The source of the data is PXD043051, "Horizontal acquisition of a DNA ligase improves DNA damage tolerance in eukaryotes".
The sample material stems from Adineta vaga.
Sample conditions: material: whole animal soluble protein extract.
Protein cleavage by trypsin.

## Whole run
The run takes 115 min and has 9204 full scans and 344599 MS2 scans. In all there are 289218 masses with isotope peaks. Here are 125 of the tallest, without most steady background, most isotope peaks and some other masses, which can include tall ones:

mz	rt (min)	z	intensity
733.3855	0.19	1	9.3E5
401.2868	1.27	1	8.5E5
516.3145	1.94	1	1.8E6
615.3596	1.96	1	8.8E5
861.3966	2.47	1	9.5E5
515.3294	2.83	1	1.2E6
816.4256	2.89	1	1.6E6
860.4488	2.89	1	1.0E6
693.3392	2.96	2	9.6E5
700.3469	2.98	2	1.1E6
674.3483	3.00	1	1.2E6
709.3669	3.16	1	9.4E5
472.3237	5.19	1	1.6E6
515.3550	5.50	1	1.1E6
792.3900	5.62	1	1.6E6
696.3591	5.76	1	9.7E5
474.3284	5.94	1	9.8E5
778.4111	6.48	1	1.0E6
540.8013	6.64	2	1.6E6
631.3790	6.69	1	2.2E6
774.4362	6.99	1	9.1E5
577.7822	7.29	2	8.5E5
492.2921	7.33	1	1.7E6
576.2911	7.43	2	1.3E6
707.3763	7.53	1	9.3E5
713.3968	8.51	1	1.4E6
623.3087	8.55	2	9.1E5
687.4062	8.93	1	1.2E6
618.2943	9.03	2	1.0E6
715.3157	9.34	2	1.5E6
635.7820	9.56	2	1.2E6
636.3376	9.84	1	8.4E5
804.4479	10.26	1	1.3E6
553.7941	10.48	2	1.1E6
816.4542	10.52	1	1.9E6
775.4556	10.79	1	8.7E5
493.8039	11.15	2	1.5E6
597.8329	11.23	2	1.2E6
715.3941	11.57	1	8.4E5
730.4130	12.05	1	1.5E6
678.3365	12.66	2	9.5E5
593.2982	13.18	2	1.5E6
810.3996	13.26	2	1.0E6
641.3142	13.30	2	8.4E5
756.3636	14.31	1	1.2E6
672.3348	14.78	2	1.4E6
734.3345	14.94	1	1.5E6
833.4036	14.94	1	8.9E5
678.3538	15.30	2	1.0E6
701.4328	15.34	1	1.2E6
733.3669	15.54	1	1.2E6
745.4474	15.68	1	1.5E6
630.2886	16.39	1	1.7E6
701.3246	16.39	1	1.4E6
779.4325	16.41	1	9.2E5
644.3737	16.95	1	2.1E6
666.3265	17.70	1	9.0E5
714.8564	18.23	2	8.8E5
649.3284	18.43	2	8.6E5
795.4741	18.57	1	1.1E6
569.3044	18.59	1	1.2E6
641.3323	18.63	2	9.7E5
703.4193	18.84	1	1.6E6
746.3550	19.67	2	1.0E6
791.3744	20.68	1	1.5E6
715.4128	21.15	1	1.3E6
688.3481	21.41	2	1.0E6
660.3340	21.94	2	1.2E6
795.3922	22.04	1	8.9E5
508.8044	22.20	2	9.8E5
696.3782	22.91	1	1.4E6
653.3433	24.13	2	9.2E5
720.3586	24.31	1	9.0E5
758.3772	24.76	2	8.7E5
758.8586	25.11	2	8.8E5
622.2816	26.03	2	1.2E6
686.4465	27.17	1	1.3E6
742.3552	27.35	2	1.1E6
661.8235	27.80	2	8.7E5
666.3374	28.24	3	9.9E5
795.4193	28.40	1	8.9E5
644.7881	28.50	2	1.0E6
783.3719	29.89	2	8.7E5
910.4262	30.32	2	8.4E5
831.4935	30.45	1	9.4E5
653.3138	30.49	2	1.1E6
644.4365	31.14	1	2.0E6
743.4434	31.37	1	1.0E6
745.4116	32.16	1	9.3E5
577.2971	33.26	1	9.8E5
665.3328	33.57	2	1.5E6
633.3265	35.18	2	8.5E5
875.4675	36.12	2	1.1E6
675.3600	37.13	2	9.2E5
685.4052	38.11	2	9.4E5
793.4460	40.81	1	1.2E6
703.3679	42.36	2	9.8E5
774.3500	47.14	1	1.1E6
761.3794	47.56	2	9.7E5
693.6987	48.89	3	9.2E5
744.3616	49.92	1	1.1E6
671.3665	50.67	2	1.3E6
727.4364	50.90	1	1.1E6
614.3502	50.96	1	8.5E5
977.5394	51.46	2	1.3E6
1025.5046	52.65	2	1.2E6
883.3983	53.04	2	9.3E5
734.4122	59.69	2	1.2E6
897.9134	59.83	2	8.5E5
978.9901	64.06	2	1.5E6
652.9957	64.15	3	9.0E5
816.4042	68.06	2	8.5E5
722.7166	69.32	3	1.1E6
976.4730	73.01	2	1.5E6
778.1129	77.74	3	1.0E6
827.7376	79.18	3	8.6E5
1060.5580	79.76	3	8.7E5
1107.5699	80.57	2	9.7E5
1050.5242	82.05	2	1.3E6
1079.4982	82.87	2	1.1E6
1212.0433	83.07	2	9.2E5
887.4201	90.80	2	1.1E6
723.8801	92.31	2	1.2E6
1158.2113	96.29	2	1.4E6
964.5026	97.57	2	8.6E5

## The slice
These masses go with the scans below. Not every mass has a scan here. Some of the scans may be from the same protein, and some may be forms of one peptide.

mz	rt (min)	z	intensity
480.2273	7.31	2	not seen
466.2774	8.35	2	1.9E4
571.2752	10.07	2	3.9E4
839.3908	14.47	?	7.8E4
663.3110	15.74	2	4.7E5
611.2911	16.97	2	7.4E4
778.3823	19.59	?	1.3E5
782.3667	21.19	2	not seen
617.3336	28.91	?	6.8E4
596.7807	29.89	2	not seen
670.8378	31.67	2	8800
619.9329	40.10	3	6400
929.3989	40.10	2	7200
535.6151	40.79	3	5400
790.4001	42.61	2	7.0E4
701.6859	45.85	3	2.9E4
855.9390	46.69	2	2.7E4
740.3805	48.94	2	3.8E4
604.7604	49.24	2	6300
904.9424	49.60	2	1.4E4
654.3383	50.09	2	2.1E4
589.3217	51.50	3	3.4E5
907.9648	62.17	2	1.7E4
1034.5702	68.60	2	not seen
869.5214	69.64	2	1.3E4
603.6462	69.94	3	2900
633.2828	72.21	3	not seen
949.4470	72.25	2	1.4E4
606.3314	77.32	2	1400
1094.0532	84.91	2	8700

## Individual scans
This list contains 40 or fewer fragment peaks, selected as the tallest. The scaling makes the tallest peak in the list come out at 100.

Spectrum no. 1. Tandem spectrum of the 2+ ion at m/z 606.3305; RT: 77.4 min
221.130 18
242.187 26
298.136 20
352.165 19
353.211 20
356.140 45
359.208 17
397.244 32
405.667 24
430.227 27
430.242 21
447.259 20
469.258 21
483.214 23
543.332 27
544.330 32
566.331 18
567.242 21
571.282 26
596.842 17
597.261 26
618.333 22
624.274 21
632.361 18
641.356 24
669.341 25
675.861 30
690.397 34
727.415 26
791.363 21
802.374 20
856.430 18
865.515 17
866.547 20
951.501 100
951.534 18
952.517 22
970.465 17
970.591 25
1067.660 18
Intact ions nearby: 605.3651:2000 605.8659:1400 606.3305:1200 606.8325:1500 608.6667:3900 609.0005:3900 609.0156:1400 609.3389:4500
Annotation:
359.208 → y3
430.242 → y4
543.332 → y5
690.397 → y6
951.501 → y9
669.341 → b6
352.165 → internal GFF
Call: LFGGFFIAPSR
Confidence in the match: strong
Could also be: LFGGFFLAPSR, very weak

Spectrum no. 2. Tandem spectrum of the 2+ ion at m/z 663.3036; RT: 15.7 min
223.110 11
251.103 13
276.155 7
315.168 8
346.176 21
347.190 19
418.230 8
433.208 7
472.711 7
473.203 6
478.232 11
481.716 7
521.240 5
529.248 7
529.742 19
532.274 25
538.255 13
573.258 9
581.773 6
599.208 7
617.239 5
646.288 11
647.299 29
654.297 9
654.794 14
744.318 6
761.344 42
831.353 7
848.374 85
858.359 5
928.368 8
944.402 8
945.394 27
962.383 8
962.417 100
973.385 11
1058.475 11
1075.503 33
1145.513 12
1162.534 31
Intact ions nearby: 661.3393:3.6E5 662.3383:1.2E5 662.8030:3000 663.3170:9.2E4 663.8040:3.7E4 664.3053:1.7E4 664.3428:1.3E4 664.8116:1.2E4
Annotation:
478.232 → y4
1075.503 → y10
538.255 → y10²⁺
1162.534 → y11
581.773 → y11²⁺
251.103 → b2
647.299 → b6
761.344 → b7
848.374 → b8
1058.475 → y10-NH3
529.248 → y10-H2O²⁺
529.742 → y10-NH3²⁺
1145.513 → y11-NH3
573.258 → y11-NH3²⁺
744.318 → b7-NH3
831.353 → b8-NH3
223.110 → a2
654.297 → parent-H2O²⁺
654.794 → parent-NH3²⁺
315.168 → internal LNS
Call: YSPADLNSSESR
Confidence in the match: weak

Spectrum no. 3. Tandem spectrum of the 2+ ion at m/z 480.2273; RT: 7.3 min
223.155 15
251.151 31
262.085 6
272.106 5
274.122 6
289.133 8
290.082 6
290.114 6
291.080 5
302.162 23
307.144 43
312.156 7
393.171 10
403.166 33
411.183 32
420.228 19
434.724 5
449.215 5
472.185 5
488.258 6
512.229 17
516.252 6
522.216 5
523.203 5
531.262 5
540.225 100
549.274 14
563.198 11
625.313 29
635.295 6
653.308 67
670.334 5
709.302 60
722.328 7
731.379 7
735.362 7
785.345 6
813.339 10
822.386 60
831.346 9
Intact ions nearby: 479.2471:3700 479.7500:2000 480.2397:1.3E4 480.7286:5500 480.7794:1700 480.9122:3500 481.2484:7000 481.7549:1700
Annotation:
307.144 → y2
420.228 → y3
549.274 → y4
709.302 → y5
251.151 → b2
411.183 → b3
540.225 → b4
653.308 → b5
813.339 → b6
289.133 → y2-H2O
290.114 → y2-NH3
531.262 → y4-H2O
393.171 → b3-H2O
522.216 → b4-H2O
635.295 → b5-H2O
223.155 → a2
512.229 → a4
625.313 → a5
785.345 → a6
262.085 → internal C[+57.0215]E-CO
274.122 → internal IC[+57.0215]
290.082 → internal C[+57.0215]E
403.166 → internal C[+57.0215]EI
563.198 → internal C[+57.0215]EIC[+57.0215]
Call: LHC[+57.0215]EIC[+57.0215]K
Confidence in the match: moderate
Could also be: HLC[+57.0215]EIC[+57.0215]K, very weak

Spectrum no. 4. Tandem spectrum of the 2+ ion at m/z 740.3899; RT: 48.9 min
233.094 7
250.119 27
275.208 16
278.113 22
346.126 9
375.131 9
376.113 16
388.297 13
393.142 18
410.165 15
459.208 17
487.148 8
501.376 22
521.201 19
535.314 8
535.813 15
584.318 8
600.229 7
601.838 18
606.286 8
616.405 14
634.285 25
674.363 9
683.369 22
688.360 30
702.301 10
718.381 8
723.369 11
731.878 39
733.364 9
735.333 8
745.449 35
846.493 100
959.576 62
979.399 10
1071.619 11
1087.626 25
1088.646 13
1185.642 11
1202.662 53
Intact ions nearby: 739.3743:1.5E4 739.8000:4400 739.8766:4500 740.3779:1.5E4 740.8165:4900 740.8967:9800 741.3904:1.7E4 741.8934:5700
Annotation:
275.208 → y2
388.297 → y3
501.376 → y4
616.405 → y5
1087.626 → y10
1202.662 → y11
601.838 → y11²⁺
278.113 → b2
393.142 → b3
979.399 → b9
535.314 → y10-H2O²⁺
535.813 → y10-NH3²⁺
1185.642 → y11-NH3
375.131 → b3-H2O
376.113 → b3-NH3
250.119 → a2
731.878 → parent-NH3²⁺
Call: YNDIPSSSN[+0.9840]LLKK
Confidence in the match: very strong

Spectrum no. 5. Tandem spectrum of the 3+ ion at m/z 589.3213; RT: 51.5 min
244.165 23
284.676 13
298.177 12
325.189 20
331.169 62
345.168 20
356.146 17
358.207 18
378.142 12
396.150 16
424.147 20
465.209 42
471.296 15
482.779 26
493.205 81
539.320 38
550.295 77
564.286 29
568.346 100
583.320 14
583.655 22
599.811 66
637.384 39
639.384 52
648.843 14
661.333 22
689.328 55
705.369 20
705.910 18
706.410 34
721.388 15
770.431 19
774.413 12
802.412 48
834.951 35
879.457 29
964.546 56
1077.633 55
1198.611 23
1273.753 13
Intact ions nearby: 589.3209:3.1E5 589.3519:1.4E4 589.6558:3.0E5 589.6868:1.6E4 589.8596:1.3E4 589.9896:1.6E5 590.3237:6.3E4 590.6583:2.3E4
Annotation: -
Call: not identified

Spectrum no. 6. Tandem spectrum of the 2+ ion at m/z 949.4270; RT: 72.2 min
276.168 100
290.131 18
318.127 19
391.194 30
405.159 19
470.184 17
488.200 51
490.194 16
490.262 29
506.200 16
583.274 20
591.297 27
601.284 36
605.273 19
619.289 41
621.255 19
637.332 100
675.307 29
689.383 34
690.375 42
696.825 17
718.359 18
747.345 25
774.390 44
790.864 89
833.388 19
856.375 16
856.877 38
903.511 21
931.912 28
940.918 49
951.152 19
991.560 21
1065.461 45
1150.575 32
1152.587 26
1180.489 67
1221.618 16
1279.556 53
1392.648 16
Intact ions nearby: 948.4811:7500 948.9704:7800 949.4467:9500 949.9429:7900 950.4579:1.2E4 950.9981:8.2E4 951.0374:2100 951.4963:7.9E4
Annotation:
276.168 → y2
391.194 → y3
490.262 → y4
637.332 → y5
774.390 → y6
1065.461 → y8
1180.489 → y9
1279.556 → y10
1392.648 → y11
696.825 → y11²⁺
747.345 → y12²⁺
790.864 → y13²⁺
318.127 → b2
405.159 → b3
619.289 → b5
718.359 → b6
833.388 → b7
488.200 → b4-H2O
601.284 → b5-H2O
290.131 → a2
591.297 → a5
940.918 → parent-NH3²⁺
Call: WMSTIVDC[+57.0215]MHFVDTR
Confidence in the match: moderate

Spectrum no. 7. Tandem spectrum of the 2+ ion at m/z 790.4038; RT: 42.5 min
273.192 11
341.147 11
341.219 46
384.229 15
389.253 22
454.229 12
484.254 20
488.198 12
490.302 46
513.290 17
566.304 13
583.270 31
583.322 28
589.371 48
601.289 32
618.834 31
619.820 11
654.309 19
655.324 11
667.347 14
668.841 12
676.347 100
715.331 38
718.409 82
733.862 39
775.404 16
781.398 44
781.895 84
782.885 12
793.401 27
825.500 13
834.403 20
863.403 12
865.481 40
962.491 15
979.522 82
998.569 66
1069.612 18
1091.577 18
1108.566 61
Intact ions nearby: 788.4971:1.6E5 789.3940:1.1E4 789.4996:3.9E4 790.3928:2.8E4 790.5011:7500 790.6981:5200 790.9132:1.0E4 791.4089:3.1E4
Annotation:
389.253 → y3
490.302 → y4
589.371 → y5
718.409 → y6
865.481 → y7
979.522 → y8
1108.566 → y9
618.834 → y10²⁺
676.347 → y11²⁺
733.862 → y12²⁺
601.289 → b5
715.331 → b6
962.491 → y8-NH3
667.347 → y11-H2O²⁺
454.229 → b4-H2O
583.270 → b5-H2O
781.398 → parent-H2O²⁺
781.895 → parent-NH3²⁺
488.198 → internal DDKE
Call: LDDKENFEVTTLR
Confidence in the match: weak
Could also be: IDDKENFEVTTLR, weak
Probably mixed in: VVGQQAPIFTQAPPK, 2+, precursor 790.94. Ions: y3 341.219, b6 583.322, y9 998.569, y10 1069.612

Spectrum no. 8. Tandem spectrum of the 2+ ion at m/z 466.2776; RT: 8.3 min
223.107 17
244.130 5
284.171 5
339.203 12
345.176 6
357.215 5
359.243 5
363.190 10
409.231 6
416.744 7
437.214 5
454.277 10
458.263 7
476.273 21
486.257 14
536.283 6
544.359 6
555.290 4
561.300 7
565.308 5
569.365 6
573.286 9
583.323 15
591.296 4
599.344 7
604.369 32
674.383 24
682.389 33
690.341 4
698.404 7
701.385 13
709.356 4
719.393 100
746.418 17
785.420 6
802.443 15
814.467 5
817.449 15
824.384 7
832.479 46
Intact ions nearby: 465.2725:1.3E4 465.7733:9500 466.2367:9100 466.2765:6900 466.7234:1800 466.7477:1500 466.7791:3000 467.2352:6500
Annotation:
363.190 → y3
476.273 → y4
604.369 → y5
719.393 → y6
832.479 → y7
416.744 → y7²⁺
569.365 → b5
698.404 → b6
345.176 → y3-H2O
458.263 → y4-H2O
701.385 → y6-H2O
814.467 → y7-H2O
244.130 → internal DK
357.215 → internal IDK
486.257 → internal DKLE
Call: VIDKLESK
Confidence in the match: very strong

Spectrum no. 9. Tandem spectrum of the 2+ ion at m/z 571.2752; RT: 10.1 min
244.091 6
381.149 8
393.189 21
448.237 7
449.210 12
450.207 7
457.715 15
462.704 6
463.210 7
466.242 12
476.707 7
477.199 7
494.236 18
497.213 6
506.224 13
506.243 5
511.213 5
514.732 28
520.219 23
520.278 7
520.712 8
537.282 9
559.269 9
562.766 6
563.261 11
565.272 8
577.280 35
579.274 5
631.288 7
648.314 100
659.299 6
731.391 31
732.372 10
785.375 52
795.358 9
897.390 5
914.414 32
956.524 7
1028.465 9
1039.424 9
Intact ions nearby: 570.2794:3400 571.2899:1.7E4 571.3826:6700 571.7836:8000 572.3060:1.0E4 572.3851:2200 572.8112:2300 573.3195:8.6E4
Annotation:
448.237 → y3
577.280 → y4
648.314 → y5
785.375 → y6
393.189 → y6²⁺
914.414 → y7
457.715 → y7²⁺
1028.465 → y8
514.732 → y8²⁺
494.236 → b4
565.272 → b5
559.269 → y4-H2O
631.288 → y5-NH3
897.390 → y7-NH3
506.224 → y8-NH3²⁺
466.242 → a4
537.282 → a5
562.766 → parent-NH3²⁺
244.091 → internal NE
381.149 → internal NEH
Call: LNEHAEC[+57.0215]IR
Confidence in the match: very strong

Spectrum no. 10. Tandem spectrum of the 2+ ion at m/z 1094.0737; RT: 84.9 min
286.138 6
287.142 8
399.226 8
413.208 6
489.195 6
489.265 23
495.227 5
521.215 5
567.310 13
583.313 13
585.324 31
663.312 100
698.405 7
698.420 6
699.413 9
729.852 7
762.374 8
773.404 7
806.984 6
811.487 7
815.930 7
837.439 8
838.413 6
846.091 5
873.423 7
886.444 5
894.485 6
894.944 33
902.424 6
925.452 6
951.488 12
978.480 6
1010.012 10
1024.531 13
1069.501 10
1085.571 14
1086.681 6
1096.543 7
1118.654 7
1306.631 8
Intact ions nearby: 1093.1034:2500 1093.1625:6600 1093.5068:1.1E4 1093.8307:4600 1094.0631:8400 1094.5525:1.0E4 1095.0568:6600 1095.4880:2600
Annotation:
495.227 → y4
663.312 → y6
762.374 → y7
925.452 → y8
1069.501 → y10
837.439 → y16²⁺
585.324 → b6
698.405 → b7
811.487 → b8
1118.654 → b11
567.310 → b6-H2O
1085.571 → parent-NH3²⁺
Call: ETAVLAILAHVGSYVPATSC[+57.0215]K
Confidence in the match: strong

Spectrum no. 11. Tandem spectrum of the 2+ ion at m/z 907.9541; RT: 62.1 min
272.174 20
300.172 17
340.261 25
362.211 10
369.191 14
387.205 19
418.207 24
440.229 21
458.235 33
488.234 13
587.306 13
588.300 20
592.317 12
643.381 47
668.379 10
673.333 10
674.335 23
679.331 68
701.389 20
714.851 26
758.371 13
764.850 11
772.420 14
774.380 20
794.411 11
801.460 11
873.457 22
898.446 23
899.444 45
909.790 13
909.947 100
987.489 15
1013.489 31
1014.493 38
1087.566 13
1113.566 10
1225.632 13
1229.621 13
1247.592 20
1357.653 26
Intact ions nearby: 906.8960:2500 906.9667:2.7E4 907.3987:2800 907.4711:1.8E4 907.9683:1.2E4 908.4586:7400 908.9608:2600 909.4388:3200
Annotation:
418.207 → y3
774.380 → y6
873.457 → y7
987.489 → y8
1357.653 → y11
679.331 → y11²⁺
714.851 → y12²⁺
758.371 → y13²⁺
300.172 → b2
387.205 → b3
458.235 → b4
668.379 → b6
369.191 → b3-H2O
440.229 → b4-H2O
272.174 → a2
899.444 → parent-NH3²⁺
Call: WLSAPLC[+57.0215]NVNEINER
Confidence in the match: very strong

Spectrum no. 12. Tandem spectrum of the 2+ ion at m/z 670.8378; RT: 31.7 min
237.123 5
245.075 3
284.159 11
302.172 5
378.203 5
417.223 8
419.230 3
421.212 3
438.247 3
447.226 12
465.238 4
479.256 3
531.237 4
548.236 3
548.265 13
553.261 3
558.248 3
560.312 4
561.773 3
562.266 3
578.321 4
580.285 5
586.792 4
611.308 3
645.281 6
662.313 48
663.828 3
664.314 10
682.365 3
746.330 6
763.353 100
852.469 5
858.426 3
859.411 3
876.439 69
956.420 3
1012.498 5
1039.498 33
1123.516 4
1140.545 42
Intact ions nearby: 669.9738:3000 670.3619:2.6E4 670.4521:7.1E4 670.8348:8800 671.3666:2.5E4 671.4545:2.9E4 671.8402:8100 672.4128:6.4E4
Annotation:
417.223 → y3
548.265 → y4
662.313 → y5
763.353 → y6
876.439 → y7
1039.498 → y8
1140.545 → y9
302.172 → b3
465.238 → b4
578.321 → b5
531.237 → y4-NH3
645.281 → y5-NH3
746.330 → y6-NH3
858.426 → y7-H2O
859.411 → y7-NH3
1123.516 → y9-NH3
561.773 → y9-H2O²⁺
562.266 → y9-NH3²⁺
611.308 → y10-H2O²⁺
284.159 → b3-H2O
447.226 → b4-H2O
560.312 → b5-H2O
378.203 → internal TYI
Call: TVTYITNMQNR
Confidence in the match: very strong

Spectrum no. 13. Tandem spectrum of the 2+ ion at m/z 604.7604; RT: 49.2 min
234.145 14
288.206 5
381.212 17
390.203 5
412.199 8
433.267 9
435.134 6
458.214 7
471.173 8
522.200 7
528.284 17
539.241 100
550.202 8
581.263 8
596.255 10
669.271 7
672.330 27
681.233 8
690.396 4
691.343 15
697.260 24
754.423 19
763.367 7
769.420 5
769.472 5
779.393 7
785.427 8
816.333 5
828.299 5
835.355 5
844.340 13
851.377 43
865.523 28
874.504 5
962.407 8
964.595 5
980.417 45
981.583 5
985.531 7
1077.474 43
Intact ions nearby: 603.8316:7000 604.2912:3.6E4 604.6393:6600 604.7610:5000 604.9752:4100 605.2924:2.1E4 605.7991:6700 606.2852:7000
Annotation:
234.145 → y2
381.212 → y3
528.284 → y4
691.343 → y5
851.377 → y6
980.417 → y7
1077.474 → y8
539.241 → y8²⁺
681.233 → b5
828.299 → b6
962.407 → y7-H2O
596.255 → parent-NH3²⁺
471.173 → internal C[+57.0215]YF
697.260 → internal PEC[+57.0215]YF
Call: MPEC[+57.0215]YFFSK
Confidence in the match: very strong

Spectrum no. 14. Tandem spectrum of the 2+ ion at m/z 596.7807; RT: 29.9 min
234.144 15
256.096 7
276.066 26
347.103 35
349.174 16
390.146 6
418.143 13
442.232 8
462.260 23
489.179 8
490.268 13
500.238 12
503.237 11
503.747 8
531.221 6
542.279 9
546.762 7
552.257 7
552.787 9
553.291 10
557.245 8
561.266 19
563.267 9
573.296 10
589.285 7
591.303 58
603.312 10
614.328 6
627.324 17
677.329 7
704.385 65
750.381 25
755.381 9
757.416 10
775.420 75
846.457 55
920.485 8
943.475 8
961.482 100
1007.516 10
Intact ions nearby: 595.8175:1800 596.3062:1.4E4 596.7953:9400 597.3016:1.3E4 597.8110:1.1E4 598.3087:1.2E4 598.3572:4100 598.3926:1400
Annotation:
234.144 → y2
349.174 → y3
462.260 → y4
591.303 → y5
704.385 → y6
775.420 → y7
846.457 → y8
961.482 → y9
561.266 → y10²⁺
347.103 → b3
418.143 → b4
489.179 → b5
573.296 → y5-H2O
757.416 → y7-H2O
943.475 → y9-H2O
552.257 → y10-H2O²⁺
390.146 → a4
276.066 → internal C[+57.0215]D
Call: AC[+57.0215]DAALELDSK
Confidence in the match: very strong

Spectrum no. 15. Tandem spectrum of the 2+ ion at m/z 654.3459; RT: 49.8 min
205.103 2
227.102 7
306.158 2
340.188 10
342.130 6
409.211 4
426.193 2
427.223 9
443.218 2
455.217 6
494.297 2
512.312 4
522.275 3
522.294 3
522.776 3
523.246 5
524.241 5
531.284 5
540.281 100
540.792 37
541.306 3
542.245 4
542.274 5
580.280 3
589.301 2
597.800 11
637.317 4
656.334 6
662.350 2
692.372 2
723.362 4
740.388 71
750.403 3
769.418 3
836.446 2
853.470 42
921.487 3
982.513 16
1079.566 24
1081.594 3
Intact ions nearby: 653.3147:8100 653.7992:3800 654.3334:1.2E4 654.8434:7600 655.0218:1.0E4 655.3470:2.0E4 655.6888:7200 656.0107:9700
Annotation:
306.158 → y2
443.218 → y3
740.388 → y6
853.470 → y7
982.513 → y8
1079.566 → y9
597.800 → y10²⁺
455.217 → b4
426.193 → y3-NH3
523.246 → y4-NH3
723.362 → y6-NH3
836.446 → y7-NH3
531.284 → y9-H2O²⁺
637.317 → b6-H2O
750.403 → b7-H2O
227.102 → internal PE
340.188 → internal PEL
342.130 → internal DPE
Call: IDPELSLPHMR
Confidence in the match: very strong

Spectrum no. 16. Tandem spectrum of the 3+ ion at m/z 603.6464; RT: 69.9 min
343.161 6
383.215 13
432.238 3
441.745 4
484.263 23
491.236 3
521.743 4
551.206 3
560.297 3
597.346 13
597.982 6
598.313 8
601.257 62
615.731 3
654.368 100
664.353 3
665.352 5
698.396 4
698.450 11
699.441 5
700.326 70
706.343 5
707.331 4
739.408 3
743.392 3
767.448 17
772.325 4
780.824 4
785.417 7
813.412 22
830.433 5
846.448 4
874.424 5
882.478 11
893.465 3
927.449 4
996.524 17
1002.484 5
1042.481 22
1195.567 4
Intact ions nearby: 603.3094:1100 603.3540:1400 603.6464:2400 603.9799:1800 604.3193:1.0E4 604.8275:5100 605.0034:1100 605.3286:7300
Annotation:
383.215 → y3
484.263 → y4
597.346 → y5
654.368 → y6
767.448 → y7
882.478 → y8
441.745 → y8²⁺
996.524 → y9
601.257 → b5
700.326 → b6
813.412 → b7
927.449 → b8
1042.481 → b9
521.743 → b9²⁺
1195.567 → b11-NH3
785.417 → a7
343.161 → internal LND
Call: DRVDDVLNDLGLTHAR
Confidence in the match: very strong

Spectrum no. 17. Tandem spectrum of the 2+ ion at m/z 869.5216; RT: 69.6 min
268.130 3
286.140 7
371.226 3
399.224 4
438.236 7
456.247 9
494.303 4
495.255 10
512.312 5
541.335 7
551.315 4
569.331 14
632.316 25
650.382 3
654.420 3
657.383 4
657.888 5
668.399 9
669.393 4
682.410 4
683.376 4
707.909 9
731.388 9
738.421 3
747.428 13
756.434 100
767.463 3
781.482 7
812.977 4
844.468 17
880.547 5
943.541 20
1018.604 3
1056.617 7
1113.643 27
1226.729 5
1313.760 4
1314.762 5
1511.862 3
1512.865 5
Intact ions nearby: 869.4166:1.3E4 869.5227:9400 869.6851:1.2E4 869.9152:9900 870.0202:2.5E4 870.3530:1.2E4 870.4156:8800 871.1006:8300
Annotation:
438.236 → y3
495.255 → y4
632.316 → y5
731.388 → y6
844.468 → y7
943.541 → y8
1056.617 → y9
1113.643 → y10
1226.729 → y11
1313.760 → y12
657.383 → y12²⁺
707.909 → y13²⁺
1511.862 → y14
756.434 → y14²⁺
812.977 → y15²⁺
512.312 → b5
682.410 → b7
747.428 → y14-H2O²⁺
494.303 → b5-H2O
654.420 → a7
268.130 → internal PTS-H2O
286.140 → internal PTS
371.226 → internal SLGI
399.224 → internal IPTS
456.247 → internal PTSLG
569.331 → internal PTSLGI
657.888 → y12²⁺ isotope
1314.762 → y12 isotope
1512.865 → y14 isotope
Call: LIPTSLGIVLVHGYQK
Confidence in the match: very strong

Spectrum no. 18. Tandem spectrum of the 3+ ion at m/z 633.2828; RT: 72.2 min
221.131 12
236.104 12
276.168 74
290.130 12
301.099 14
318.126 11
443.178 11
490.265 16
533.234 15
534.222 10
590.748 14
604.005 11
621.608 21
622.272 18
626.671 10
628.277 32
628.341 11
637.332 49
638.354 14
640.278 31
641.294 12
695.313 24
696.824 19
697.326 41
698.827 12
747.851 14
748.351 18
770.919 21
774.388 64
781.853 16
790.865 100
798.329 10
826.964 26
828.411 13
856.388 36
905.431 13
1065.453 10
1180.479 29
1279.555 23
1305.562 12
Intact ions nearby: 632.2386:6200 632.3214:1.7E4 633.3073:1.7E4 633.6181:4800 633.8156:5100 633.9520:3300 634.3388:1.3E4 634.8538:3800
Annotation:
276.168 → y2
490.265 → y4
637.332 → y5
774.388 → y6
905.431 → y7
1065.453 → y8
533.234 → y8²⁺
1180.479 → y9
590.748 → y9²⁺
1279.555 → y10
640.278 → y10²⁺
696.824 → y11²⁺
790.865 → y13²⁺
856.388 → y14²⁺
318.126 → b2
781.853 → y13-H2O²⁺
290.130 → a2
Call: WMSTIVDC[+57.0215]MHFVDTR
Confidence in the match: moderate

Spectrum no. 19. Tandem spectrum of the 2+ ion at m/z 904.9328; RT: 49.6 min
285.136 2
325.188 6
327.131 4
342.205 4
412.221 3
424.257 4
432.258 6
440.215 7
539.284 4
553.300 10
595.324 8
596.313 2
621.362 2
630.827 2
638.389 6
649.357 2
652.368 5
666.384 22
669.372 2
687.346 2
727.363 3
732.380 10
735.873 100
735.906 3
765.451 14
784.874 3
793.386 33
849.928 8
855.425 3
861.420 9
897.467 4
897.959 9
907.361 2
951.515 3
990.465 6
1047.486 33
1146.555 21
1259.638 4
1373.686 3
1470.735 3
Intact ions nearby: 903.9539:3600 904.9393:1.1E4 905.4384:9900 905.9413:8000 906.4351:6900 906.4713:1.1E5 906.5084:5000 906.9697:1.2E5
Annotation:
285.136 → b2
669.372 → b6
Call: HFIATVSPDC[+57.0215]IYEEK
Confidence in the match: weak

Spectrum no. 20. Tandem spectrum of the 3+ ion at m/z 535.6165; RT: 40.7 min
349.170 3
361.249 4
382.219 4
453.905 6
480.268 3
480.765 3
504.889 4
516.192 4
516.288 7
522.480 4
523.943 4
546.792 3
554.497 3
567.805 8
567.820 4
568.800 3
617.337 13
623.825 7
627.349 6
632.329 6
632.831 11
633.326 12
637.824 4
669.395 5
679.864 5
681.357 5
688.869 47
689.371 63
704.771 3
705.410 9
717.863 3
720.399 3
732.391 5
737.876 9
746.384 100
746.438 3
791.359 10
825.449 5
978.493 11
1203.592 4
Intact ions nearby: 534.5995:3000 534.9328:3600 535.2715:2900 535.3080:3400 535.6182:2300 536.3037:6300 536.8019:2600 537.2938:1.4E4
Annotation: -
Call: unidentified

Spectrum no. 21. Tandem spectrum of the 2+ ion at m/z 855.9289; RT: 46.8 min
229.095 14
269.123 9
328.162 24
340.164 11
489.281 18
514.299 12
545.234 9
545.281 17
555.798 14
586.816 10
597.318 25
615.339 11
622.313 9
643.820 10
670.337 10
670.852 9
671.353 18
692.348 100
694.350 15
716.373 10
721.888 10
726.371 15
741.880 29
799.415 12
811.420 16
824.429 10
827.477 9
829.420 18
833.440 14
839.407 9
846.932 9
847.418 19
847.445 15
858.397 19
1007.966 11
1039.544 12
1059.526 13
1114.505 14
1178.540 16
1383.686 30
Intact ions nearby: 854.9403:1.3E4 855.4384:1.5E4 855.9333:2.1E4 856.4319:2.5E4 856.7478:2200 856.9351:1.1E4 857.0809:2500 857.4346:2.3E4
Annotation: -
Call: unidentified

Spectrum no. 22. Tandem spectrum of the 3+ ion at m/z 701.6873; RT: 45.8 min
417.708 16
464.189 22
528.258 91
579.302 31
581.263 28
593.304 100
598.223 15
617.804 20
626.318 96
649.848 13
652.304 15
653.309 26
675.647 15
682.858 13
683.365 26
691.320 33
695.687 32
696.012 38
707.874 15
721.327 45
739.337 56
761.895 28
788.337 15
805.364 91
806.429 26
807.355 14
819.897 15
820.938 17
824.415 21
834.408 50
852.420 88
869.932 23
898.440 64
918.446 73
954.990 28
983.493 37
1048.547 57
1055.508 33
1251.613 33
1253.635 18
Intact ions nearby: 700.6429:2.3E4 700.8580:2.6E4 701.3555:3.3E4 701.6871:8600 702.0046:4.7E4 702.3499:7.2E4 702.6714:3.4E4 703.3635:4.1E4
Annotation:
464.189 → y3
691.320 → y5
805.364 → y6
918.446 → y7
1055.508 → y8
528.258 → y8²⁺
1251.613 → y10
626.318 → y10²⁺
682.858 → y11²⁺
761.895 → y13²⁺
869.932 → y15²⁺
898.440 → y16²⁺
954.990 → y17²⁺
983.493 → y18²⁺
581.263 → b6
652.304 → b7
739.337 → b8
852.420 → b9
1048.547 → b11
593.304 → b12²⁺
649.848 → b13²⁺
788.337 → y6-NH3
617.804 → y10-NH3²⁺
721.327 → b8-H2O
834.408 → b9-H2O
417.708 → b9-H2O²⁺
695.687 → parent-H2O³⁺
696.012 → parent-NH3³⁺
Call: HGIGTDASIPVHINNIC[+57.0215]ER
Confidence in the match: very strong

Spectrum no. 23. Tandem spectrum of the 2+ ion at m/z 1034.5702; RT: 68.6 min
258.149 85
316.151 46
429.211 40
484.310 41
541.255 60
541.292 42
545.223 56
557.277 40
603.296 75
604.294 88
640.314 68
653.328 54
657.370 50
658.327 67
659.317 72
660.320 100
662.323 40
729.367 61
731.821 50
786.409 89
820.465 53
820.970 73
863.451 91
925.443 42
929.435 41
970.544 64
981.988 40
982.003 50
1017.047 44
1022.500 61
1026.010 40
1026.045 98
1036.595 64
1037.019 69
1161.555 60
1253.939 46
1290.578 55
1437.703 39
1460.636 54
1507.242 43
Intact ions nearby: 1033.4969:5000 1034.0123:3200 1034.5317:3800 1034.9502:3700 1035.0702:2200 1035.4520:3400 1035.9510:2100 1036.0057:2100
Annotation:
603.296 → y6
660.320 → y7
820.465 → y16²⁺
429.211 → b3
557.277 → b4
658.327 → b5
786.409 → b6
640.314 → b5-H2O
1026.045 → parent-NH3²⁺
820.970 → y16²⁺ isotope
Call: EIWQTKPLVLVTGPNMGGK
Confidence in the match: weak

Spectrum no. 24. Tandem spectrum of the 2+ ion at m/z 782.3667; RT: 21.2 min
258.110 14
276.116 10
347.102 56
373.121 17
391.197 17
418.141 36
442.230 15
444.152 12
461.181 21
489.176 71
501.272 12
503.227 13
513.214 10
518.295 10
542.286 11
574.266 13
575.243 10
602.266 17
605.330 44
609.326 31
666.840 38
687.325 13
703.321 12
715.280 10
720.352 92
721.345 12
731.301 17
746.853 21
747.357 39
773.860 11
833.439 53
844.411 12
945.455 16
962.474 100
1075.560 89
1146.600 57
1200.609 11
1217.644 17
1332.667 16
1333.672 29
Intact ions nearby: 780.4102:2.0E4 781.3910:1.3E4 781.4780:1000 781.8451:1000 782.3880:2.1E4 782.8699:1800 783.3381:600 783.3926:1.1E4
Relative to scan 14, this peptide measures about 371.17 Da heavier. Recurring here: that scan's b3, b4 and b5. Moved by the same mass: that scan's y2 to 605.330 (y5 here), y3 to 720.352 (y6 here), y4 to 833.439 (y7 here), y5 to 962.474 (y8 here), y6 to 1075.560 (y9 here).
Annotation:
518.295 → y4
605.330 → y5
720.352 → y6
833.439 → y7
962.474 → y8
1075.560 → y9
1146.600 → y10
1217.644 → y11
609.326 → y11²⁺
1332.667 → y12
666.840 → y12²⁺
746.853 → y13²⁺
347.102 → b3
418.141 → b4
489.176 → b5
602.266 → b6
731.301 → b7
501.272 → y4-NH3
703.321 → y6-NH3
945.455 → y8-NH3
1200.609 → y11-NH3
461.181 → a5
574.266 → a6
773.860 → parent-NH3²⁺
258.110 → internal DAA
Call: AC[+57.0215]DAALELDSKNEK
Confidence in the match: very strong

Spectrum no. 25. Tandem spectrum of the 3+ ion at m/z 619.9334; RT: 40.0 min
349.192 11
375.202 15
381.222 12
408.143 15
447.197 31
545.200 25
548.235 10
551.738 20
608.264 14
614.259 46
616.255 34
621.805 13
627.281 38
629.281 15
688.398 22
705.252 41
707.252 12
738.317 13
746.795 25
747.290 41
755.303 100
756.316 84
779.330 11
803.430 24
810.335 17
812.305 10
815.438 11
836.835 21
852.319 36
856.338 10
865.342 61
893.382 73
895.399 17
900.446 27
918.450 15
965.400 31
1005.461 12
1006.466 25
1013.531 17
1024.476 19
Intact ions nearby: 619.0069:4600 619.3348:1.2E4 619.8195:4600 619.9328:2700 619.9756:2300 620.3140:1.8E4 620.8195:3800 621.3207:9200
Annotation:
349.192 → y3
627.281 → y5
756.316 → y6
893.382 → y7
447.197 → y7²⁺
1006.466 → y8
779.330 → y12²⁺
836.835 → y13²⁺
865.342 → y14²⁺
705.252 → b6
852.319 → b7
965.400 → b8
551.738 → b9²⁺
616.255 → b10²⁺
755.303 → b12²⁺
856.338 → b14²⁺
738.317 → y6-H2O
746.795 → b12-NH3²⁺
812.305 → b13-NH3²⁺
614.259 → parent-NH3³⁺
408.143 → internal EYD
545.200 → internal HEYD
747.290 → b12-NH3²⁺ isotope
Call: KGDDC[+57.0215]EFLHEYDMAK
Confidence in the match: very strong

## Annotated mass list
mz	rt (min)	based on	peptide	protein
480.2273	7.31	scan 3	LHC[+57.0215]EIC[+57.0215]K (uncertain)	DNA topoisomerase (A0A814D4A1), if the peptide is right
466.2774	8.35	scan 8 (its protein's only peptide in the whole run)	VIDKLESK	BAG domain-containing protein (A0A818IUU7) (rests on one peptide)
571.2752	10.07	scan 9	LNEHAEC[+57.0215]IR	peptidylprolyl isomerase (A0A813PCN9)
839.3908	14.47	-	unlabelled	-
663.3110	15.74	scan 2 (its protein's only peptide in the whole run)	YSPADLNSSESR (uncertain)	Uncharacterized protein (A0A819F7X3), if the peptide is right (rests on one peptide)
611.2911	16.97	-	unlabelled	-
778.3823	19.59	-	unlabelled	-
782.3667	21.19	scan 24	AC[+57.0215]DAALELDSKNEK	peptidylprolyl isomerase (A0A813PCN9)
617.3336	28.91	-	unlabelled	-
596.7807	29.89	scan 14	AC[+57.0215]DAALELDSK	peptidylprolyl isomerase (A0A813PCN9)
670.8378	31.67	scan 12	TVTYITNMQNR	DNA topoisomerase (A0A814D4A1)
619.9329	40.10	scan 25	KGDDC[+57.0215]EFLHEYDMAK	Cleavage and polyadenylation specificity factor subunit 4 (A0A814LFF1)
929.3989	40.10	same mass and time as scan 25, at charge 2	KGDDC[+57.0215]EFLHEYDMAK	Cleavage and polyadenylation specificity factor subunit 4 (A0A814LFF1)
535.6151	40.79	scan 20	unlabelled	-
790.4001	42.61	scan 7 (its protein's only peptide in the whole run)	LDDKENFEVTTLR (I or L uncertain)	Uncharacterized protein (A0A815GYG2) (rests on one peptide)
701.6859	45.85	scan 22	HGIGTDASIPVHINNIC[+57.0215]ER	DNA topoisomerase (A0A814D4A1)
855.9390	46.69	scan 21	unlabelled	-
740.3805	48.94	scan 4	YNDIPSSSN[+0.9840]LLKK	HECT-type E3 ubiquitin transferase (A0A819PBF5)
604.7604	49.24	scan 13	MPEC[+57.0215]YFFSK	Cleavage and polyadenylation specificity factor subunit 4 (A0A814LFF1)
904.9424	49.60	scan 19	HFIATVSPDC[+57.0215]IYEEK (uncertain)	DNA topoisomerase (A0A814D4A1), if the peptide is right
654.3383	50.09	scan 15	IDPELSLPHMR	DNA topoisomerase (A0A814D4A1)
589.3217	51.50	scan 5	unlabelled	-
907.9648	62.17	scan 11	WLSAPLC[+57.0215]NVNEINER	HECT-type E3 ubiquitin transferase (A0A819PBF5)
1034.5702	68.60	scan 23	EIWQTKPLVLVTGPNMGGK (only a guess)	HECT-type E3 ubiquitin transferase (A0A819PBF5), if the peptide is right
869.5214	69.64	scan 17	LIPTSLGIVLVHGYQK	DNA topoisomerase (A0A814D4A1)
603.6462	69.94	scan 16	DRVDDVLNDLGLTHAR	ABC transporter domain-containing protein (A0A813PNY9)
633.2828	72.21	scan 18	WMSTIVDC[+57.0215]MHFVDTR (uncertain)	-
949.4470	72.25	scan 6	WMSTIVDC[+57.0215]MHFVDTR (uncertain)	-
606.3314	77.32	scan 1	LFGGFFIAPSR	ABC transporter domain-containing protein (A0A813PNY9)
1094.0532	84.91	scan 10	ETAVLAILAHVGSYVPATSC[+57.0215]K	HECT-type E3 ubiquitin transferase (A0A819PBF5)

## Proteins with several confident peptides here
- Scans 1 and 16: 2 peptides of ABC transporter domain-containing protein (EDS130_LOCUS2664, A0A813PNY9, Adineta ricciae). These scans cover residues 257-272 and 636-646 of its 742 residues.
- Scans 4, 10 and 11: 3 peptides of HECT-type E3 ubiquitin transferase (OKA104_LOCUS30554, A0A819PBF5, Adineta steineri). These scans cover residues 1309-1323, 1410-1422 and 1673-1693 of its 1885 residues. Scan 23 may belong here too.
- Scans 9, 14 and 24: 3 peptides of peptidylprolyl isomerase (BJG266_LOCUS2515, A0A813PCN9, Adineta steineri). These scans cover residues 316-338 of its 428 residues.
- Scans 12, 15, 17 and 22: 4 peptides of DNA topoisomerase (EDS130_LOCUS21374, A0A814D4A1, Adineta ricciae). These scans cover residues 505-523, 534-560 and 812-822 of its 866 residues. Scans 3 and 19 may belong here too.
- Scans 13 and 25: 2 peptides of Cleavage and polyadenylation specificity factor subunit 4 (EDS130_LOCUS18100, A0A814LFF1, Adineta ricciae). These scans cover residues 79-102 of its 305 residues.